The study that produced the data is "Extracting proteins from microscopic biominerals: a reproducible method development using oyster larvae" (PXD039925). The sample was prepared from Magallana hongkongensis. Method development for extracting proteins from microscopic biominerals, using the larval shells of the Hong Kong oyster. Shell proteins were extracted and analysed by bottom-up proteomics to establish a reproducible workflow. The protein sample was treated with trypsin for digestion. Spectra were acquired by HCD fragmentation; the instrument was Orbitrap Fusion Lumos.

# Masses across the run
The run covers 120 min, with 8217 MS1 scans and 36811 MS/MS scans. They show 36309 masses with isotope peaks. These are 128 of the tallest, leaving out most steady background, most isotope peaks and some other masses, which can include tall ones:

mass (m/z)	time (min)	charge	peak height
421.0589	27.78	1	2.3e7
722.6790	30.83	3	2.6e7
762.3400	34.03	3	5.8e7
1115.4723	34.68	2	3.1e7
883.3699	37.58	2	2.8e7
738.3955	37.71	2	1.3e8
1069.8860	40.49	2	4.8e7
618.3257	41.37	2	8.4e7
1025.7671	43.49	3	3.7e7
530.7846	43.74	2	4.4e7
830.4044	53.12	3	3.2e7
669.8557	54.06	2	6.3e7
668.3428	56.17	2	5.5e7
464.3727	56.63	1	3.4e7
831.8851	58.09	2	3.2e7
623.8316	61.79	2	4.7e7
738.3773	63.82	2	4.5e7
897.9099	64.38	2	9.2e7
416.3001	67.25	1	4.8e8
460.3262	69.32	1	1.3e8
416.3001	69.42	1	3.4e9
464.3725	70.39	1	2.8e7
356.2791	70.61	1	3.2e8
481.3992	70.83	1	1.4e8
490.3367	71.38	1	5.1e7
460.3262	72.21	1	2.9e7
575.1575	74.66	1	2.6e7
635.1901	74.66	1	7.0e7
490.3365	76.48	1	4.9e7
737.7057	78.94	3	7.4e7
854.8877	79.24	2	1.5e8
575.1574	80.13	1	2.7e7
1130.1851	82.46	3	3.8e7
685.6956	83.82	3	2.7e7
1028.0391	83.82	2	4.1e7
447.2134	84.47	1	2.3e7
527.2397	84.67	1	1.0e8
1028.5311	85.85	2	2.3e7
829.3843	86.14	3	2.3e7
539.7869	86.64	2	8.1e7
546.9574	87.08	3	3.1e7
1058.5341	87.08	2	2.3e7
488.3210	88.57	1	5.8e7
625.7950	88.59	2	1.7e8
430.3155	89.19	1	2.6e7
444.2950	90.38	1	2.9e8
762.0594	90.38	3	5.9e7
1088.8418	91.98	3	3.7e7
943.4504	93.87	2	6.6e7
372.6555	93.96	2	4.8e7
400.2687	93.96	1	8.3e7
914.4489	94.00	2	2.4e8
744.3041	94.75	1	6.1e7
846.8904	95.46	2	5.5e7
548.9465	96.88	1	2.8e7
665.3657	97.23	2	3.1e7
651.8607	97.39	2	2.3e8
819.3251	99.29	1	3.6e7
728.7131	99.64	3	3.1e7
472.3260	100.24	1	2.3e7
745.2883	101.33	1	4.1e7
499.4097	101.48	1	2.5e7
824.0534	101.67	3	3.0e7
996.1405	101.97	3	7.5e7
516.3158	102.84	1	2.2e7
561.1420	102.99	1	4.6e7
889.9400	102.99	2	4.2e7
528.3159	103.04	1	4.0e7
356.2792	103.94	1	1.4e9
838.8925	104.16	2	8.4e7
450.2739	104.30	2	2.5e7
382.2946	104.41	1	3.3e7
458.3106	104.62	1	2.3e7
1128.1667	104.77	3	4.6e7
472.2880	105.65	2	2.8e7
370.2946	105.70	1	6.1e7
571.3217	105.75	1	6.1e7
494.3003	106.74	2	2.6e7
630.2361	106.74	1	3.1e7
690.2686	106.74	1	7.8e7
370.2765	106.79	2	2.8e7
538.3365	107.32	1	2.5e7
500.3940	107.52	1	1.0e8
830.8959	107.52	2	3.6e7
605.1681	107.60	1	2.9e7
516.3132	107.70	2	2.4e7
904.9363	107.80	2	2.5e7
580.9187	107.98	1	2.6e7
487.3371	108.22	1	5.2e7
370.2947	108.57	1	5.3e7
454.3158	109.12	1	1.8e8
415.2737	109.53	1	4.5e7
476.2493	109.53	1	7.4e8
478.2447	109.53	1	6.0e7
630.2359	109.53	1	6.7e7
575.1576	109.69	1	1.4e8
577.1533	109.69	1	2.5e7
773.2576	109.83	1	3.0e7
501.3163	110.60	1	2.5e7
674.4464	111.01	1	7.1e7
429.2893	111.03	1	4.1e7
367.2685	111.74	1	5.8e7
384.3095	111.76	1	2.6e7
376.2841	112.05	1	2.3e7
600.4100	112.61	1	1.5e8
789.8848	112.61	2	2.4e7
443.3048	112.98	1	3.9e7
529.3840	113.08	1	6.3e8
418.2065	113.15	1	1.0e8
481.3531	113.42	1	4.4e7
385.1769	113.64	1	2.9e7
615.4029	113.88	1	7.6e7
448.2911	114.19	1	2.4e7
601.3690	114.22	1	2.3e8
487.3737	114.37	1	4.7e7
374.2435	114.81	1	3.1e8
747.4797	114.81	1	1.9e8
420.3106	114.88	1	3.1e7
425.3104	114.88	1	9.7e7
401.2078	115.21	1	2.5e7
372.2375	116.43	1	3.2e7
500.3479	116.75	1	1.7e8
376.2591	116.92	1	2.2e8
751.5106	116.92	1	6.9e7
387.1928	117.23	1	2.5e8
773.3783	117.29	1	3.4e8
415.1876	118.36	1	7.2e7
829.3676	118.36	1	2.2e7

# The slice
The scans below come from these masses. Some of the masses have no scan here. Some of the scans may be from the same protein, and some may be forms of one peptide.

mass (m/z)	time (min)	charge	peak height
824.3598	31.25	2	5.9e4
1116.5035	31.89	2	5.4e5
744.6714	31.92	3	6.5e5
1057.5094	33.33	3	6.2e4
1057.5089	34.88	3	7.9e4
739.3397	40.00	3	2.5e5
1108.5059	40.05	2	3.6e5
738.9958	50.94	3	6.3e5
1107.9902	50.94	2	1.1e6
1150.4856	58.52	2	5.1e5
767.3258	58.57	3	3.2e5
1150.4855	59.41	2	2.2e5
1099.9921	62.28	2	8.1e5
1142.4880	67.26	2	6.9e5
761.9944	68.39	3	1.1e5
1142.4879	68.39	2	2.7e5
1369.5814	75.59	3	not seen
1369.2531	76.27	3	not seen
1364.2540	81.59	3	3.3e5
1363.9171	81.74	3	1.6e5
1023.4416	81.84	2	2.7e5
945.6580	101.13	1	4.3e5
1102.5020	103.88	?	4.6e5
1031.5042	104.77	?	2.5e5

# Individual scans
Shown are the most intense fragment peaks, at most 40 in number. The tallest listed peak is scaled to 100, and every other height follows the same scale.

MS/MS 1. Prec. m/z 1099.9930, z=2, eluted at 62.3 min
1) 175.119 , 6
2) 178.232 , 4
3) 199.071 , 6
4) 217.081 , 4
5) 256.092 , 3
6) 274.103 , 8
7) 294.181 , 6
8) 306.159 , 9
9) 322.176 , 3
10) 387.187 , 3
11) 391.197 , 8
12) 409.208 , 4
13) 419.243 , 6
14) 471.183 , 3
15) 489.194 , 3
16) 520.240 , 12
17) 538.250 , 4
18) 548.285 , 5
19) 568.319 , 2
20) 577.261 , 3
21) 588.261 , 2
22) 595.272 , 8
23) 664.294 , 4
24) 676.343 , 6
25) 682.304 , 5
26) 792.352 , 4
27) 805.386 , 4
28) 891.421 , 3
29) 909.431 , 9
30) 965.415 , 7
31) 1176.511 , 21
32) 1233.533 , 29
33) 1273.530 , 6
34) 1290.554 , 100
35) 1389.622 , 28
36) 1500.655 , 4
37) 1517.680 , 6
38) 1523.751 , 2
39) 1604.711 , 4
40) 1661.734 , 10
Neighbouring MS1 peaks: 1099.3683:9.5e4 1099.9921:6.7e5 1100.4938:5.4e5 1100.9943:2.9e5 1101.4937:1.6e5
Proposed sequence: [Gln->pyro-Glu]-QPLSEGSQVGGPNC[Carbamidomethyl]EQEIMR (99%)
Peaks accounted for: {"175.119": "y1", "199.071": "internal-SE-H2O", "217.081": "internal-SE", "256.092": "internal-SEG-H2O", "274.103": "internal-SEG", "294.181": "a3", "306.159": "y2", "322.176": "b3", "387.187": "internal-LSEG", "391.197": "b4-H2O", "409.208": "b4", "419.243": "y3", "520.240": "b5-H2O", "538.250": "b5", "548.285": "y4", "577.261": "b6-H2O", "595.272": "b6", "664.294": "b7-H2O", "676.343": "y5", "682.304": "b7", "792.352": "b8-H2O", "805.386": "y6", "891.421": "b9-H2O", "909.431": "b9", "965.415": "y7", "1176.511": "y9", "1233.533": "y10", "1273.530": "y11-NH3", "1290.554": "y11", "1389.622": "y12", "1500.655": "y13-NH3", "1517.680": "y13", "1604.711": "y14", "1661.734": "y15"}

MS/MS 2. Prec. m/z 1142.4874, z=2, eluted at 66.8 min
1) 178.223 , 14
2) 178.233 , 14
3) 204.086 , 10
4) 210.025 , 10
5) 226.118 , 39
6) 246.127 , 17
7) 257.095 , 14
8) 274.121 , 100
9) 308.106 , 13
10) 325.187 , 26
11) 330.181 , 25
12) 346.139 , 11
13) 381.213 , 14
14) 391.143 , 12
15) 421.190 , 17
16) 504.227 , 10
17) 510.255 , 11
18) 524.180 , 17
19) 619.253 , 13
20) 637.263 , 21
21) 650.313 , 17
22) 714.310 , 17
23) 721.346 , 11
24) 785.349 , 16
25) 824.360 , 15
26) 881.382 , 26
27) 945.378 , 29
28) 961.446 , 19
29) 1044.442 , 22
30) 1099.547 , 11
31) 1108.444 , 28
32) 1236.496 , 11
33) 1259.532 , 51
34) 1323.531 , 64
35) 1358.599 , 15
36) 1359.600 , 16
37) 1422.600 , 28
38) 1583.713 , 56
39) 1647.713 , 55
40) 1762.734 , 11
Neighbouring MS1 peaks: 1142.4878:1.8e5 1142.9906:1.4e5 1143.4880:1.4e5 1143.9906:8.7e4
Proposed sequence: LC[Carbamidomethyl]FTDPQVSQYC[Carbamidomethyl]AGMESYK (99%)
Peaks accounted for: {"226.118": "internal-PQ", "246.127": "a2", "274.121": "b2", "308.106": "internal-C[Carbamidomethyl]F", "325.187": "internal-PQV", "421.190": "b3", "504.227": "b4-H2O", "524.180": "internal-C[Carbamidomethyl]FTD", "619.253": "b5-H2O", "637.263": "b5", "714.310": "y6", "785.349": "y7", "824.360": "y14++", "945.378": "y8", "961.446": "b8", "1108.444": "y9", "1236.496": "y10", "1323.531": "y11", "1422.600": "y12", "1647.713": "y14", "1762.734": "y15"}

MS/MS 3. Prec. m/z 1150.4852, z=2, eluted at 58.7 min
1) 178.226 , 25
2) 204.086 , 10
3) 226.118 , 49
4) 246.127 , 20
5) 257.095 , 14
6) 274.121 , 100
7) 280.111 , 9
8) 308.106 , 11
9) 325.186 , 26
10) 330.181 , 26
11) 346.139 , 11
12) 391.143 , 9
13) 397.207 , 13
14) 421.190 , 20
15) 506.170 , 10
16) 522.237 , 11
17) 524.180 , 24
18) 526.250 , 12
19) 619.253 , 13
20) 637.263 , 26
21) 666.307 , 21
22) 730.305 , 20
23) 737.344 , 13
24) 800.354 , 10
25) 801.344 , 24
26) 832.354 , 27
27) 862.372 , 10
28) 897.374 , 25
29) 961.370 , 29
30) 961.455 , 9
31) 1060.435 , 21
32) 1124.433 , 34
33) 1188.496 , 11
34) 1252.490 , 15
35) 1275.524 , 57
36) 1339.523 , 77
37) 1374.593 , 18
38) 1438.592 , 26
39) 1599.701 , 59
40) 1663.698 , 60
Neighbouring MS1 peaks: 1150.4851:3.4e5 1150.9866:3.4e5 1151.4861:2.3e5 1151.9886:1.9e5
Compared with scan 2, this peptide measures about 16.00 Da heavier. The peaks in common include scan 2's b2, b3 and b5. Shifted by that mass: scan 2's y6 to 730.305, y7 to 801.344, y8 to 961.370, y9 to 1124.433, y10 to 1252.490.
Proposed sequence: LC[Carbamidomethyl]FTDPQVSQYC[Carbamidomethyl]AGM[Oxidation]ESYK (99%)
Peaks accounted for: {"226.118": "internal-PQ", "246.127": "a2", "274.121": "b2", "280.111": "internal-C[Carbamidomethyl]F-CO", "308.106": "internal-C[Carbamidomethyl]F", "325.186": "internal-PQV", "397.207": "y3", "421.190": "b3", "522.237": "b4", "524.180": "internal-C[Carbamidomethyl]FTD", "526.250": "y4", "619.253": "b5-H2O", "637.263": "b5", "666.307": "y6-CH4SO", "730.305": "y6", "737.344": "y7-CH4SO", "800.354": "y14-CH4SO++", "801.344": "y7", "832.354": "y14++", "862.372": "b7", "897.374": "y8-CH4SO", "961.370": "y8", "1060.435": "y9-CH4SO", "1124.433": "y9", "1188.496": "y10-CH4SO", "1252.490": "y10", "1275.524": "y11-CH4SO", "1339.523": "y11", "1374.593": "y12-CH4SO", "1438.592": "y12", "1599.701": "y14-CH4SO", "1663.698": "y14"}

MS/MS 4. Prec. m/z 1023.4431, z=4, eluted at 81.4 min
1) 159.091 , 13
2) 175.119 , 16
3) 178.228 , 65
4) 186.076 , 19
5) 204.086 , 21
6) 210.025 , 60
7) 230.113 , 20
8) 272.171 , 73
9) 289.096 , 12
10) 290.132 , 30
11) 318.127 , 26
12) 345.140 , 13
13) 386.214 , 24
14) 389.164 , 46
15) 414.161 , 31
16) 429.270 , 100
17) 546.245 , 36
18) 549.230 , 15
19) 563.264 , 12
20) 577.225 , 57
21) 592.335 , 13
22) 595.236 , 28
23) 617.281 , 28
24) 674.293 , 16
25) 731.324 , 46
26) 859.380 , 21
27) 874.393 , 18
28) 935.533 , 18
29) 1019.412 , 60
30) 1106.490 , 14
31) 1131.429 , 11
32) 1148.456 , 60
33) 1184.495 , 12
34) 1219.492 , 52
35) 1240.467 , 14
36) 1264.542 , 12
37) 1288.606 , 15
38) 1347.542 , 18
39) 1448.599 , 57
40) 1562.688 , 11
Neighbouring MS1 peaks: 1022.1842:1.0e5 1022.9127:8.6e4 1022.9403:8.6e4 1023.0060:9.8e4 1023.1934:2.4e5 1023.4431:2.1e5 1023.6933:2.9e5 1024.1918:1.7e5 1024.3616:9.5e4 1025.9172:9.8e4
Proposed sequence: WMAVGEVC[Carbamidomethyl]VQKPYTGC[Carbamidomethyl]GGN[Deamidated]GNNFLTQAEC[Carbamidomethyl]QNAC[Carbamidomethyl]NPR at M+2 (65%); or WMAVGEVC[Carbamidomethyl]VQKPYTGC[Carbamidomethyl]GGNGN[Deamidated]NFLTQAEC[Carbamidomethyl]QNAC[Carbamidomethyl]NPR at M+2 (15%); or WMAVGEVC[Carbamidomethyl]VQKPYTGC[Carbamidomethyl]GGNGNN[Deamidated]FLTQAEC[Carbamidomethyl]QNAC[Carbamidomethyl]NPR at M+2 (10%)
Peaks accounted for, taking the likeliest candidate: {"159.091": "W immonium", "175.119": "y1", "230.113": "internal-TQ", "272.171": "y2", "289.096": "internal-C[Carbamidomethyl]Q", "290.132": "a2", "318.127": "b2", "386.214": "y3", "389.164": "b3", "546.245": "y4", "617.281": "y5", "674.293": "b6", "731.324": "y6", "859.380": "y7", "1019.412": "y8", "1131.429": "y9-NH3", "1148.456": "y9", "1219.492": "y10", "1264.542": "b23++", "1288.606": "b11", "1347.542": "y11", "1448.599": "y12"}

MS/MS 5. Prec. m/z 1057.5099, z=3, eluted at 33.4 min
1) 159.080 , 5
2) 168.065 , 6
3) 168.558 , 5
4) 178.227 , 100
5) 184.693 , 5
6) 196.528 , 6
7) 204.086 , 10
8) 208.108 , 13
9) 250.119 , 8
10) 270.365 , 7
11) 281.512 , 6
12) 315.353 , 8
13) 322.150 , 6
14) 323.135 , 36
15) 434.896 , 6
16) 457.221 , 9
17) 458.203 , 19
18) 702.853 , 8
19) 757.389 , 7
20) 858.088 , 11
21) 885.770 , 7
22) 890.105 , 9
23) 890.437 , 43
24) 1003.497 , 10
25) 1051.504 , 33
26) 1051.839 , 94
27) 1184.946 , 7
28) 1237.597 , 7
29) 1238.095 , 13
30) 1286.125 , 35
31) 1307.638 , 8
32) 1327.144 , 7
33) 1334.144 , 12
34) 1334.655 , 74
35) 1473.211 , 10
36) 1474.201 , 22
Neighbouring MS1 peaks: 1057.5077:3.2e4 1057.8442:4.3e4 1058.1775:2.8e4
Proposed sequence: QPNYPPPQQN[Deamidated]SRPNFPPPQNNPTQQQR (40%); or QPNYPPPQ[Deamidated]QNSRPNFPPPQNNPTQQQR (15%); or QPNYPPPQQ[Deamidated]NSRPNFPPPQNNPTQQQR (15%); or QPNYPPPQQNSRPN[Deamidated]FPPPQNNPTQQQR (10%)
Peaks accounted for, taking the likeliest candidate: {"208.108": "b2-H2O", "322.150": "b3-H2O", "323.135": "b3-NH3", "702.853": "y12++", "757.389": "y6", "1003.497": "y17++", "1051.504": "parent-H2O+++", "1051.839": "parent-NH3+++", "1237.597": "y21++", "1238.095": "y21++ isotope", "1286.125": "y22++", "1307.638": "y11", "1334.655": "y23++", "1473.211": "y25++"}

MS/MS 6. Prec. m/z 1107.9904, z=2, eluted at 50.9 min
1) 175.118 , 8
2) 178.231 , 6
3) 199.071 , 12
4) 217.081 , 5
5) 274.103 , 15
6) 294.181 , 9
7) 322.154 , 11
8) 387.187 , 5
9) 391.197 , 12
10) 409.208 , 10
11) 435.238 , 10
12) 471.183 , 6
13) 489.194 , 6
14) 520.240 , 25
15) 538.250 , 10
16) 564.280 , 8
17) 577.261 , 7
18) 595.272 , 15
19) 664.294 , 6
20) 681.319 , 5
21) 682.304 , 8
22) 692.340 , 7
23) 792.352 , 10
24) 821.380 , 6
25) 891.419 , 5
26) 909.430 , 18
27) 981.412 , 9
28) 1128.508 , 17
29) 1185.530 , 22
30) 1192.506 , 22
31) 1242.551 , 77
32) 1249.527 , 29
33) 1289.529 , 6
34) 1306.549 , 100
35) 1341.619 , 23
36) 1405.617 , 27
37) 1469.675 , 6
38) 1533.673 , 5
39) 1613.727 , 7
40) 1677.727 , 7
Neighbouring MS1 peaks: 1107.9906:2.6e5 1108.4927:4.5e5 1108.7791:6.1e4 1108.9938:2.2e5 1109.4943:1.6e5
Relative to scan 1, the neutral mass is about 15.99 Da heavier. Shared peaks include scan 1's b4, b5, b6, b7, b9 and y1. Moved by the same mass: scan 1's y2 to 322.154, y3 to 435.238, y4 to 564.280, y5 to 692.340, y6 to 821.380.
Proposed sequence: [Gln->pyro-Glu]-QPLSEGSQVGGPNC[Carbamidomethyl]EQEIM[Oxidation]R (99%)
Peaks accounted for: {"175.118": "y1", "199.071": "internal-SE-H2O", "217.081": "internal-SE", "274.103": "internal-SEG", "294.181": "a3", "322.154": "y2", "387.187": "internal-LSEG", "391.197": "b4-H2O", "409.208": "b4", "435.238": "y3", "520.240": "b5-H2O", "538.250": "b5", "564.280": "y4", "577.261": "b6-H2O", "595.272": "b6", "664.294": "b7-H2O", "682.304": "b7", "692.340": "y5", "792.352": "b8-H2O", "821.380": "y6", "891.419": "b9-H2O", "909.430": "b9", "981.412": "y7", "1128.508": "y9-CH4SO", "1185.530": "y10-CH4SO", "1192.506": "y9", "1242.551": "y11-CH4SO", "1249.527": "y10", "1289.529": "y11-NH3", "1306.549": "y11", "1341.619": "y12-CH4SO", "1405.617": "y12", "1469.675": "y13-CH4SO", "1533.673": "y13", "1613.727": "y15-CH4SO", "1677.727": "y15"}

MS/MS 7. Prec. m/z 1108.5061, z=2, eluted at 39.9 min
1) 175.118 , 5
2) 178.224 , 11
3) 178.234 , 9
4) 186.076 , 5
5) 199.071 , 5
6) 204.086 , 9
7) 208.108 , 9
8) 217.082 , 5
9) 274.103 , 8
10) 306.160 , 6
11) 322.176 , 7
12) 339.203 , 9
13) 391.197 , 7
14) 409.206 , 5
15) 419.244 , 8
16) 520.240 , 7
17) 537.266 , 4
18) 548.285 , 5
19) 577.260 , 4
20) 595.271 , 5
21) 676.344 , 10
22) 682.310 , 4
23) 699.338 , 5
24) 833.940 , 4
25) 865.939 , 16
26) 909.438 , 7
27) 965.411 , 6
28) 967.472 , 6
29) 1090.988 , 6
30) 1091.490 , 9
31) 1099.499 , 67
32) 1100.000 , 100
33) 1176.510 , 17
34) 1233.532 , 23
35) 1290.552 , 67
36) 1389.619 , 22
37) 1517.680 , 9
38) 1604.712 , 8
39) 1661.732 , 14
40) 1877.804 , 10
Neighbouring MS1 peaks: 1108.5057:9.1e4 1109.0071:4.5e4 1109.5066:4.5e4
Against scan 1, this peptide measures about 17.03 Da heavier. Recurring here: that scan's y7, y9, y10, y11, y12, y13, y14 and y15. Moved by the same mass: scan 1's b3 to 339.203.
Proposed sequence: QPLSEGSQVGGPNC[Carbamidomethyl]EQEIMR (99%)
Peaks accounted for: {"175.118": "y1", "199.071": "internal-SE-H2O", "208.108": "b2-H2O", "217.082": "internal-SE", "274.103": "internal-SEG", "306.160": "y2", "322.176": "b3-NH3", "339.203": "b3", "409.206": "b4-NH3", "419.244": "y3", "537.266": "b5-H2O", "548.285": "y4", "595.271": "b6-NH3", "676.344": "y5", "909.438": "b9-NH3", "965.411": "y7", "1099.499": "parent-H2O++", "1100.000": "parent-NH3++", "1176.510": "y9", "1233.532": "y10", "1290.552": "y11", "1389.619": "y12", "1517.680": "y13", "1604.712": "y14", "1661.732": "y15", "1877.804": "y17"}

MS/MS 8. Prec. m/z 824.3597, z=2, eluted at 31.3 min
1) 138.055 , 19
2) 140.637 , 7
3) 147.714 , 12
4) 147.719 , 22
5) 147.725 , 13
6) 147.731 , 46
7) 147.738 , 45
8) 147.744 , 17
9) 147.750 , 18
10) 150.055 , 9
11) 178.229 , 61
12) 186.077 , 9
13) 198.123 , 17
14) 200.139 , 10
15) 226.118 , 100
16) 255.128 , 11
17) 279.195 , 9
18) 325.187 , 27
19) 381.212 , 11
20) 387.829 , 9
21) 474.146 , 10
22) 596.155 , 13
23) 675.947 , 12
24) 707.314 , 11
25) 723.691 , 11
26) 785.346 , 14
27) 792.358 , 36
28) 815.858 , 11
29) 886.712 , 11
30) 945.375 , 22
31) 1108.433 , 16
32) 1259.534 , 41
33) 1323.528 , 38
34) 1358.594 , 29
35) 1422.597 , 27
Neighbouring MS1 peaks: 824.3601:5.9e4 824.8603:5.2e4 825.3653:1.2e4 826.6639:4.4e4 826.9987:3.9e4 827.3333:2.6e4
Against scan 2, this peptide measures about 636.26 Da lighter. The peaks in common include scan 2's y7, y8, y9, y11 and y12. Shifted by that mass: scan 2's b8 to 325.187 (b3 here).
Proposed sequence: PQVSQYC[Carbamidomethyl]AGMESYK (90%)
Peaks accounted for: {"198.123": "a2", "226.118": "b2", "325.187": "b3", "785.346": "y7", "945.375": "y8", "1108.433": "y9", "1323.528": "y11", "1422.597": "y12"}

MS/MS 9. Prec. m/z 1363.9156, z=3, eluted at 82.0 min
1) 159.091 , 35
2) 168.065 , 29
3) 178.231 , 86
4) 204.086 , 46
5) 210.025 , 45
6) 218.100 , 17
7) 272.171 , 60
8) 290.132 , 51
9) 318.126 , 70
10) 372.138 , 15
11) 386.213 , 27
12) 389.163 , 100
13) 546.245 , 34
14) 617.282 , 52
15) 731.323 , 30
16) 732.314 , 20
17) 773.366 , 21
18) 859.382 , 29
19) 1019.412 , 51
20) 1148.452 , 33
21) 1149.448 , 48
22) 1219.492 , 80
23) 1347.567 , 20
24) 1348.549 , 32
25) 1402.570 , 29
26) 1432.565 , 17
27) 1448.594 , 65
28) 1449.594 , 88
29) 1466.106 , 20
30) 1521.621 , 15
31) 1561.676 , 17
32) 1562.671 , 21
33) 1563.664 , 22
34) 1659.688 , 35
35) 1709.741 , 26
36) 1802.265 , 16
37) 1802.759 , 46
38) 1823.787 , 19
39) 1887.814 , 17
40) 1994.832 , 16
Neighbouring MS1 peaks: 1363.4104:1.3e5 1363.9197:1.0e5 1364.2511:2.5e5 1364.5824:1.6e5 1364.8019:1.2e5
Proposed sequence: WMAVGEVC[Carbamidomethyl]VQKPYTGC[Carbamidomethyl]GGN[Deamidated]GNNFLTQ[Deamidated]AEC[Carbamidomethyl]QNAC[Carbamidomethyl]NPR (70%); or WMAVGEVC[Carbamidomethyl]VQKPYTGC[Carbamidomethyl]GGN[Deamidated]GNN[Deamidated]FLTQAEC[Carbamidomethyl]QNAC[Carbamidomethyl]NPR (10%); or WMAVGEVC[Carbamidomethyl]VQ[Deamidated]KPYTGC[Carbamidomethyl]GGNGNNFLTQ[Deamidated]AEC[Carbamidomethyl]QNAC[Carbamidomethyl]NPR (5%); or none of these (15%)
Peaks accounted for, taking the likeliest candidate: {"159.091": "W immonium", "272.171": "y2", "290.132": "a2", "318.126": "b2", "386.213": "y3", "389.163": "b3", "546.245": "y4", "617.282": "y5", "731.323": "y6", "773.366": "b7", "859.382": "y7", "1019.412": "y8", "1148.452": "y9", "1219.492": "y10", "1348.549": "y11", "1432.565": "y12-NH3", "1449.594": "y12", "1562.671": "y13", "1563.664": "y13 isotope", "1709.741": "y14", "1823.787": "y15", "1994.832": "y17"}

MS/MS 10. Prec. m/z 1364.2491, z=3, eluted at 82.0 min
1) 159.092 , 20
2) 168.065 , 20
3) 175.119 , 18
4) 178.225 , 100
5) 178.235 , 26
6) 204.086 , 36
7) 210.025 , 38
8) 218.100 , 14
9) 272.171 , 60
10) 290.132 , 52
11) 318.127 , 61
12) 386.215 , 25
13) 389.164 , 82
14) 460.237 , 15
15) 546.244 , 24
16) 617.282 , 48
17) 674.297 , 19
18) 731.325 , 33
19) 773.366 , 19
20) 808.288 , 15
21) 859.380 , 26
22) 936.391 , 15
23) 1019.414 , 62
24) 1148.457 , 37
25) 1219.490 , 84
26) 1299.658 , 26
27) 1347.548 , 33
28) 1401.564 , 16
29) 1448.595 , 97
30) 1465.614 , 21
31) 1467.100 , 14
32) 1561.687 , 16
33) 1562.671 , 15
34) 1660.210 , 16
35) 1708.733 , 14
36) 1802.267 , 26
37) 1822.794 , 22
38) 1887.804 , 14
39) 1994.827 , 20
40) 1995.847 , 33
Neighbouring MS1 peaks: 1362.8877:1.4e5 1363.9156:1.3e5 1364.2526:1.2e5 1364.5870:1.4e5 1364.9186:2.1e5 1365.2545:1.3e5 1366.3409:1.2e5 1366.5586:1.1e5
Proposed sequence: WMAVGEVC[Carbamidomethyl]VQKPYTGC[Carbamidomethyl]GGN[Deamidated]GNNFLTQAEC[Carbamidomethyl]QNAC[Carbamidomethyl]NPR at M+2 (60%); or WMAVGEVC[Carbamidomethyl]VQKPYTGC[Carbamidomethyl]GGNGN[Deamidated]NFLTQAEC[Carbamidomethyl]QNAC[Carbamidomethyl]NPR at M+2 (20%); or none of these (20%)
Peaks accounted for, taking the likeliest candidate: {"159.092": "W immonium", "175.119": "y1", "272.171": "y2", "290.132": "a2", "318.127": "b2", "386.215": "y3", "389.164": "b3", "546.244": "y4", "617.282": "y5", "674.297": "b6", "731.325": "y6", "773.366": "b7", "859.380": "y7", "1019.414": "y8", "1148.457": "y9", "1219.490": "y10", "1347.548": "y11", "1448.595": "y12", "1561.687": "y13", "1822.794": "y15"}

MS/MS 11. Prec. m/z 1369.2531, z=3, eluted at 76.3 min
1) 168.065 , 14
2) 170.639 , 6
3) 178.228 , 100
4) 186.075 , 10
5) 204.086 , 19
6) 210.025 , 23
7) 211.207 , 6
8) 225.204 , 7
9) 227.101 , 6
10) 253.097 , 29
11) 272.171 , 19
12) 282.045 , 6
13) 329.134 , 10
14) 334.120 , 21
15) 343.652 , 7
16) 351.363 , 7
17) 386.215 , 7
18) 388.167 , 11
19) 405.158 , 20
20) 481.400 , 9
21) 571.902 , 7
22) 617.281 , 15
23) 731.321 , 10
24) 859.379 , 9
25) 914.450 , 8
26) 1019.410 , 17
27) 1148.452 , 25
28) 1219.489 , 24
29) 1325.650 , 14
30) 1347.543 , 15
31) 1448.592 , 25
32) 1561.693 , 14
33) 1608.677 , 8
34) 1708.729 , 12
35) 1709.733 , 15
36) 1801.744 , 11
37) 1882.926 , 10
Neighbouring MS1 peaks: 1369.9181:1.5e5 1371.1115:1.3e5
Proposed sequence: WM[Oxidation]AVGEVC[Carbamidomethyl]VQKPYTGC[Carbamidomethyl]GGN[Deamidated]GNNFLTQAEC[Carbamidomethyl]QNAC[Carbamidomethyl]NPR at M+1 (75%); or none of these (25%)
Peaks accounted for: {"272.171": "y2", "334.120": "b2", "386.215": "y3", "405.158": "b3", "617.281": "y5", "731.321": "y6", "859.379": "y7", "1019.410": "y8", "1148.452": "y9", "1219.489": "y10", "1347.543": "y11", "1448.592": "y12"}

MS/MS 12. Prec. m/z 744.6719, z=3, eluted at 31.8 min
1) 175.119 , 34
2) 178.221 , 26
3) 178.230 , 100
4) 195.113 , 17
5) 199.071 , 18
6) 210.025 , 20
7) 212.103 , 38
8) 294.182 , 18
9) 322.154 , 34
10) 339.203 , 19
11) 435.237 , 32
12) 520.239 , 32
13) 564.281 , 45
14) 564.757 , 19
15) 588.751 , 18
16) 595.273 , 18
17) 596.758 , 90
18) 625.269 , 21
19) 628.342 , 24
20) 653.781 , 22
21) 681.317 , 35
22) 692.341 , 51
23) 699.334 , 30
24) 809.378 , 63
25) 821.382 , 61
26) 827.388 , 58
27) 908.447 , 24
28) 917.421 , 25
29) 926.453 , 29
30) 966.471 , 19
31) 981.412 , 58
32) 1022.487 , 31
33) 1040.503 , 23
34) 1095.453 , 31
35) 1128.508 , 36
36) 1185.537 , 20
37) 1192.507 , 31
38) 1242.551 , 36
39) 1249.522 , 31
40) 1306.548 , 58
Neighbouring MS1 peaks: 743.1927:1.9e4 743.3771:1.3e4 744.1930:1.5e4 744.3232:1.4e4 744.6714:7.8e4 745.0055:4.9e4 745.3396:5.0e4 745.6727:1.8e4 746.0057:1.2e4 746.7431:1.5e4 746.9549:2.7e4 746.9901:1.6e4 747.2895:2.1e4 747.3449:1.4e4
Relative to scan 7, this peptide measures about 16.00 Da heavier. The peaks in common include that scan's b3 and y1. Moved by the same mass: scan 7's y2 to 322.154, y3 to 435.237, y4 to 564.281, y5 to 692.341, y7 to 981.412.
Proposed sequence: QPLSEGSQVGGPNC[Carbamidomethyl]EQEIM[Oxidation]R (99%)
Peaks accounted for: {"175.119": "y1", "212.103": "internal-PN", "322.154": "y2", "339.203": "b3", "435.237": "y3", "564.281": "y4", "564.757": "y9-CH4SO++", "595.273": "b6-NH3", "596.758": "y9++", "625.269": "y10++", "628.342": "y5-CH4SO", "653.781": "y11++", "681.317": "b7-H2O", "692.341": "y5", "699.334": "b7", "809.378": "b8-H2O", "821.382": "y6", "827.388": "b8", "908.447": "b9-H2O", "926.453": "b9", "981.412": "y7", "1022.487": "b11-H2O", "1040.503": "b11", "1095.453": "y8", "1128.508": "y9-CH4SO", "1185.537": "y10-CH4SO", "1192.507": "y9", "1242.551": "y11-CH4SO", "1249.522": "y10", "1306.548": "y11"}

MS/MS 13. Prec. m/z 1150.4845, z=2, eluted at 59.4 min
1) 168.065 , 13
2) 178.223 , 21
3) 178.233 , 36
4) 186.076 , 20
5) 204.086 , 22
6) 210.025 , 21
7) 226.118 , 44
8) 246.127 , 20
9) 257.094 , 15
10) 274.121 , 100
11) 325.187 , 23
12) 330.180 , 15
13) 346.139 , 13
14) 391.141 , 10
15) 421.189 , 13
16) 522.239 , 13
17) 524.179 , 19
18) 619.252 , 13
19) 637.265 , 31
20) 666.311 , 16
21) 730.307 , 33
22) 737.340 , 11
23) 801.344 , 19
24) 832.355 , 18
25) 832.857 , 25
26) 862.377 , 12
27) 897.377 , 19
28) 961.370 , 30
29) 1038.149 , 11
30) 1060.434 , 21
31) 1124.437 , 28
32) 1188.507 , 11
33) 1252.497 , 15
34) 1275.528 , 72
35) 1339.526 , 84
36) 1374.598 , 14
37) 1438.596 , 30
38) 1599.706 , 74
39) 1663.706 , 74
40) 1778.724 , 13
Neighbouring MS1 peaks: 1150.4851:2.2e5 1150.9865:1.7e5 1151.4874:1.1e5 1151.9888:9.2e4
The same precursor as scan 3. Recurring here: scan 3's y7, y8, y9, y10, y11, y12, y14 and y14++.
Proposed sequence: LC[Carbamidomethyl]FTDPQVSQYC[Carbamidomethyl]AGM[Oxidation]ESYK (99%)
Peaks accounted for: {"226.118": "internal-PQ", "246.127": "a2", "274.121": "b2", "325.187": "internal-PQV", "421.189": "b3", "522.239": "b4", "524.179": "internal-C[Carbamidomethyl]FTD", "619.252": "b5-H2O", "637.265": "b5", "666.311": "y6-CH4SO", "730.307": "y6", "737.340": "y7-CH4SO", "801.344": "y7", "832.355": "y14++", "832.857": "y14++ isotope", "862.377": "b7", "897.377": "y8-CH4SO", "961.370": "y8", "1060.434": "y9-CH4SO", "1124.437": "y9", "1252.497": "y10", "1275.528": "y11-CH4SO", "1339.526": "y11", "1374.598": "y12-CH4SO", "1438.596": "y12", "1599.706": "y14-CH4SO", "1663.706": "y14", "1778.724": "y15"}

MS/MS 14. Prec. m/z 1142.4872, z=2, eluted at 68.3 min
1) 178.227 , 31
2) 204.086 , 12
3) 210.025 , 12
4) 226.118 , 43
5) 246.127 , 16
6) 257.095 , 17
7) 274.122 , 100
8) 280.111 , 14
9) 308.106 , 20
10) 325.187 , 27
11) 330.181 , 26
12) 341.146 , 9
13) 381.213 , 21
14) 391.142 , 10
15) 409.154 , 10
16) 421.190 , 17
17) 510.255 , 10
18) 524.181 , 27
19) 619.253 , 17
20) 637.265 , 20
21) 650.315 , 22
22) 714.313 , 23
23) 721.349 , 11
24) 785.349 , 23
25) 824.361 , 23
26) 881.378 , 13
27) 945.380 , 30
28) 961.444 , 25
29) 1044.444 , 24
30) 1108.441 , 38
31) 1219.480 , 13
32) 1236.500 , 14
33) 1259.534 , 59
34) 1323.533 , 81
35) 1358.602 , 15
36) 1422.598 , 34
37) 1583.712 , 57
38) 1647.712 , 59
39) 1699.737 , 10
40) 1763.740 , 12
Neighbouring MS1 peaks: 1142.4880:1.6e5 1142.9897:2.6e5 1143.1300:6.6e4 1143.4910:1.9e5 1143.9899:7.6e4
The same precursor as scan 2. Shared peaks include that scan's y7, y8, y9, y10, y11, y12, y14 and y14++.
Proposed sequence: LC[Carbamidomethyl]FTDPQVSQYC[Carbamidomethyl]AGMESYK (99%)
Peaks accounted for: {"226.118": "internal-PQ", "246.127": "a2", "274.122": "b2", "280.111": "internal-C[Carbamidomethyl]F-CO", "308.106": "internal-C[Carbamidomethyl]F", "325.187": "internal-PQV", "341.146": "internal-DPQ", "391.142": "internal-C[Carbamidomethyl]FT-H2O", "409.154": "internal-C[Carbamidomethyl]FT", "421.190": "b3", "524.181": "internal-C[Carbamidomethyl]FTD", "619.253": "b5-H2O", "637.265": "b5", "714.313": "y6", "785.349": "y7", "824.361": "y14++", "945.380": "y8", "961.444": "b8", "1108.441": "y9", "1219.480": "y10-NH3", "1236.500": "y10", "1323.533": "y11", "1422.598": "y12", "1647.712": "y14"}

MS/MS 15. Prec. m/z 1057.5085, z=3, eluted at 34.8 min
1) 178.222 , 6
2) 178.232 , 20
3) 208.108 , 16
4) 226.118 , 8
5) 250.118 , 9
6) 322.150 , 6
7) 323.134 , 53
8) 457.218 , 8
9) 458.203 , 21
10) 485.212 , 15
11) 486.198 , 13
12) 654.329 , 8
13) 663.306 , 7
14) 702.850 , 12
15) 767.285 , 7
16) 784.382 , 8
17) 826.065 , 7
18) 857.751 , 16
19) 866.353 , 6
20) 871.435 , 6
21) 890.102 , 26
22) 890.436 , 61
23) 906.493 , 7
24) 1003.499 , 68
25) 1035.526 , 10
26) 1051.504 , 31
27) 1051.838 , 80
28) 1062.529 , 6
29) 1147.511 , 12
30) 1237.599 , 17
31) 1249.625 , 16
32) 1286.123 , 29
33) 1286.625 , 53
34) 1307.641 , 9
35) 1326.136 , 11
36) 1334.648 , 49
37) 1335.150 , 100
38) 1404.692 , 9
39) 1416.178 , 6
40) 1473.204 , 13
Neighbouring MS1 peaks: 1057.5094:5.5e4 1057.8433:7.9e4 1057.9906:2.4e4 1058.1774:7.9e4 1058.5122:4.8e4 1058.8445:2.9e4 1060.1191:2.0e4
Proposed sequence: QPNYPPPQQN[Deamidated]SRPNFPPPQNNPTQQQR (85%); or none of these (15%)
Peaks accounted for: {"208.108": "b2-H2O", "226.118": "b2", "322.150": "b3-H2O", "323.134": "b3-NH3", "485.212": "b4-H2O", "486.198": "b4-NH3", "654.329": "y11++", "663.306": "internal-PPPQQN[Deamidated]", "702.850": "y12++", "871.435": "y7", "1003.499": "y17++", "1051.504": "parent-H2O+++", "1051.838": "parent-NH3+++", "1147.511": "b10-H2O", "1237.599": "y21++", "1286.123": "y22++", "1286.625": "y22++ isotope", "1307.641": "y11", "1326.136": "y23-NH3++", "1334.648": "y23++", "1335.150": "y23++ isotope", "1404.692": "y12", "1416.178": "y24++", "1473.204": "y25++"}

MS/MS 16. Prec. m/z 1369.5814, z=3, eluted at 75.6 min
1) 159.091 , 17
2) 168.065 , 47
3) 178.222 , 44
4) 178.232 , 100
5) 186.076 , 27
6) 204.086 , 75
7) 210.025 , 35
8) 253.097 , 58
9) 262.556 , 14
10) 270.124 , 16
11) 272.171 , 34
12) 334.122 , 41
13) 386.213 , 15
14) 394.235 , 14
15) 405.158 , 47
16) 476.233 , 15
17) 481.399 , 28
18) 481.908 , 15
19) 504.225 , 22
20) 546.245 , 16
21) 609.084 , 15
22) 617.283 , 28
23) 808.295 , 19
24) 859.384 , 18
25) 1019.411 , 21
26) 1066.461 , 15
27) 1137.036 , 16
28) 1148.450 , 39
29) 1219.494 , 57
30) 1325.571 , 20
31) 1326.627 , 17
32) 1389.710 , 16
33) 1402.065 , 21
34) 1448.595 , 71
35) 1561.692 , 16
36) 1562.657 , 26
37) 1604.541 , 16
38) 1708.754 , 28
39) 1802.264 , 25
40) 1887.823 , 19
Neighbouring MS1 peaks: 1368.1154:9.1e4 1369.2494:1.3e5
Proposed sequence: WM[Oxidation]AVGEVC[Carbamidomethyl]VQKPYTGC[Carbamidomethyl]GGN[Deamidated]GNNFLTQAEC[Carbamidomethyl]QNAC[Carbamidomethyl]NPR at M+2 (65%); or WM[Oxidation]AVGEVC[Carbamidomethyl]VQKPYTGC[Carbamidomethyl]GGNGNN[Deamidated]FLTQAEC[Carbamidomethyl]QNAC[Carbamidomethyl]NPR at M+2 (10%); or WM[Oxidation]AVGEVC[Carbamidomethyl]VQKPYTGC[Carbamidomethyl]GGNGN[Deamidated]NFLTQAEC[Carbamidomethyl]QNAC[Carbamidomethyl]NPR at M+2 (10%); or none of these (15%)
Peaks accounted for, taking the likeliest candidate: {"159.091": "W immonium", "270.124": "b2-CH4SO", "272.171": "y2", "334.122": "b2", "386.213": "y3", "405.158": "b3", "476.233": "a4", "504.225": "b4", "546.245": "y4", "617.283": "y5", "859.384": "y7", "1019.411": "y8", "1148.450": "y9", "1219.494": "y10", "1448.595": "y12", "1561.692": "y13", "1708.754": "y14"}

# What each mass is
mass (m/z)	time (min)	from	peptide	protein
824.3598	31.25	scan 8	PQVSQYC[Carbamidomethyl]AGMESYK	BPTI/Kunitz inhibitor domain-containing protein (A0A8W8I1V0)
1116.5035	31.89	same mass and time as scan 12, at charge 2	QPLSEGSQVGGPNC[Carbamidomethyl]EQEIM[Oxidation]R	BPTI/Kunitz inhibitor domain-containing protein (A0A8W8I1V0)
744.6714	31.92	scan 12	QPLSEGSQVGGPNC[Carbamidomethyl]EQEIM[Oxidation]R	BPTI/Kunitz inhibitor domain-containing protein (A0A8W8I1V0)
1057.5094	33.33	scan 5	QPNYPPPQQN[Deamidated]SRPNFPPPQNNPTQQQR (site uncertain)	BPTI/Kunitz inhibitor domain-containing protein (A0A8W8I1V0)
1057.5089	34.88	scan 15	QPNYPPPQQN[Deamidated]SRPNFPPPQNNPTQQQR	BPTI/Kunitz inhibitor domain-containing protein (A0A8W8I1V0)
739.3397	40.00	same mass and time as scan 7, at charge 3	QPLSEGSQVGGPNC[Carbamidomethyl]EQEIMR	BPTI/Kunitz inhibitor domain-containing protein (A0A8W8I1V0)
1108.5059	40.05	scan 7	QPLSEGSQVGGPNC[Carbamidomethyl]EQEIMR	BPTI/Kunitz inhibitor domain-containing protein (A0A8W8I1V0)
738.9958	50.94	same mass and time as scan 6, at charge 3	[Gln->pyro-Glu]-QPLSEGSQVGGPNC[Carbamidomethyl]EQEIM[Oxidation]R	BPTI/Kunitz inhibitor domain-containing protein (A0A8W8I1V0)
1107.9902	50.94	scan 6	[Gln->pyro-Glu]-QPLSEGSQVGGPNC[Carbamidomethyl]EQEIM[Oxidation]R	BPTI/Kunitz inhibitor domain-containing protein (A0A8W8I1V0)
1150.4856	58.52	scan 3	LC[Carbamidomethyl]FTDPQVSQYC[Carbamidomethyl]AGM[Oxidation]ESYK	BPTI/Kunitz inhibitor domain-containing protein (A0A8W8I1V0)
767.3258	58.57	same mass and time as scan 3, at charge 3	LC[Carbamidomethyl]FTDPQVSQYC[Carbamidomethyl]AGM[Oxidation]ESYK	BPTI/Kunitz inhibitor domain-containing protein (A0A8W8I1V0)
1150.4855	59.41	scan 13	LC[Carbamidomethyl]FTDPQVSQYC[Carbamidomethyl]AGM[Oxidation]ESYK	BPTI/Kunitz inhibitor domain-containing protein (A0A8W8I1V0)
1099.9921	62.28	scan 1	[Gln->pyro-Glu]-QPLSEGSQVGGPNC[Carbamidomethyl]EQEIMR	BPTI/Kunitz inhibitor domain-containing protein (A0A8W8I1V0)
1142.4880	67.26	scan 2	LC[Carbamidomethyl]FTDPQVSQYC[Carbamidomethyl]AGMESYK	BPTI/Kunitz inhibitor domain-containing protein (A0A8W8I1V0)
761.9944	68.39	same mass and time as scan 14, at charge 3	LC[Carbamidomethyl]FTDPQVSQYC[Carbamidomethyl]AGMESYK	BPTI/Kunitz inhibitor domain-containing protein (A0A8W8I1V0)
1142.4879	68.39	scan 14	LC[Carbamidomethyl]FTDPQVSQYC[Carbamidomethyl]AGMESYK	BPTI/Kunitz inhibitor domain-containing protein (A0A8W8I1V0)
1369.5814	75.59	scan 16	WM[Oxidation]AVGEVC[Carbamidomethyl]VQKPYTGC[Carbamidomethyl]GGN[Deamidated]GNNFLTQAEC[Carbamidomethyl]QNAC[Carbamidomethyl]NPR at M+2 (uncertain)	BPTI/Kunitz inhibitor domain-containing protein (A0A8W8I1V0)
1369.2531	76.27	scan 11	WM[Oxidation]AVGEVC[Carbamidomethyl]VQKPYTGC[Carbamidomethyl]GGN[Deamidated]GNNFLTQAEC[Carbamidomethyl]QNAC[Carbamidomethyl]NPR at M+1 (uncertain)	BPTI/Kunitz inhibitor domain-containing protein (A0A8W8I1V0), if the peptide is right
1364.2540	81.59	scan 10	WMAVGEVC[Carbamidomethyl]VQKPYTGC[Carbamidomethyl]GGN[Deamidated]GNNFLTQAEC[Carbamidomethyl]QNAC[Carbamidomethyl]NPR at M+2 (uncertain)	BPTI/Kunitz inhibitor domain-containing protein (A0A8W8I1V0), if the peptide is right
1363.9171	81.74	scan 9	WMAVGEVC[Carbamidomethyl]VQKPYTGC[Carbamidomethyl]GGN[Deamidated]GNNFLTQ[Deamidated]AEC[Carbamidomethyl]QNAC[Carbamidomethyl]NPR (site uncertain)	BPTI/Kunitz inhibitor domain-containing protein (A0A8W8I1V0)
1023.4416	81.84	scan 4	WMAVGEVC[Carbamidomethyl]VQKPYTGC[Carbamidomethyl]GGN[Deamidated]GNNFLTQAEC[Carbamidomethyl]QNAC[Carbamidomethyl]NPR at M+2 (uncertain)	BPTI/Kunitz inhibitor domain-containing protein (A0A8W8I1V0)
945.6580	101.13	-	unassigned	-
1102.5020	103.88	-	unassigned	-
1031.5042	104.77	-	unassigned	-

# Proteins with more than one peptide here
- Scans 1, 2, 3, 4, 5, 6, 7, 8, 9, 12, 13, 14, 15 and 16: 5 peptides of BPTI/Kunitz inhibitor domain-containing protein (A0A8W8I1V0, Magallana gigas). These scans cover residues 34-52, 87-142 and 391-417 of its 474 residues. Scans 10 and 11 may belong here too.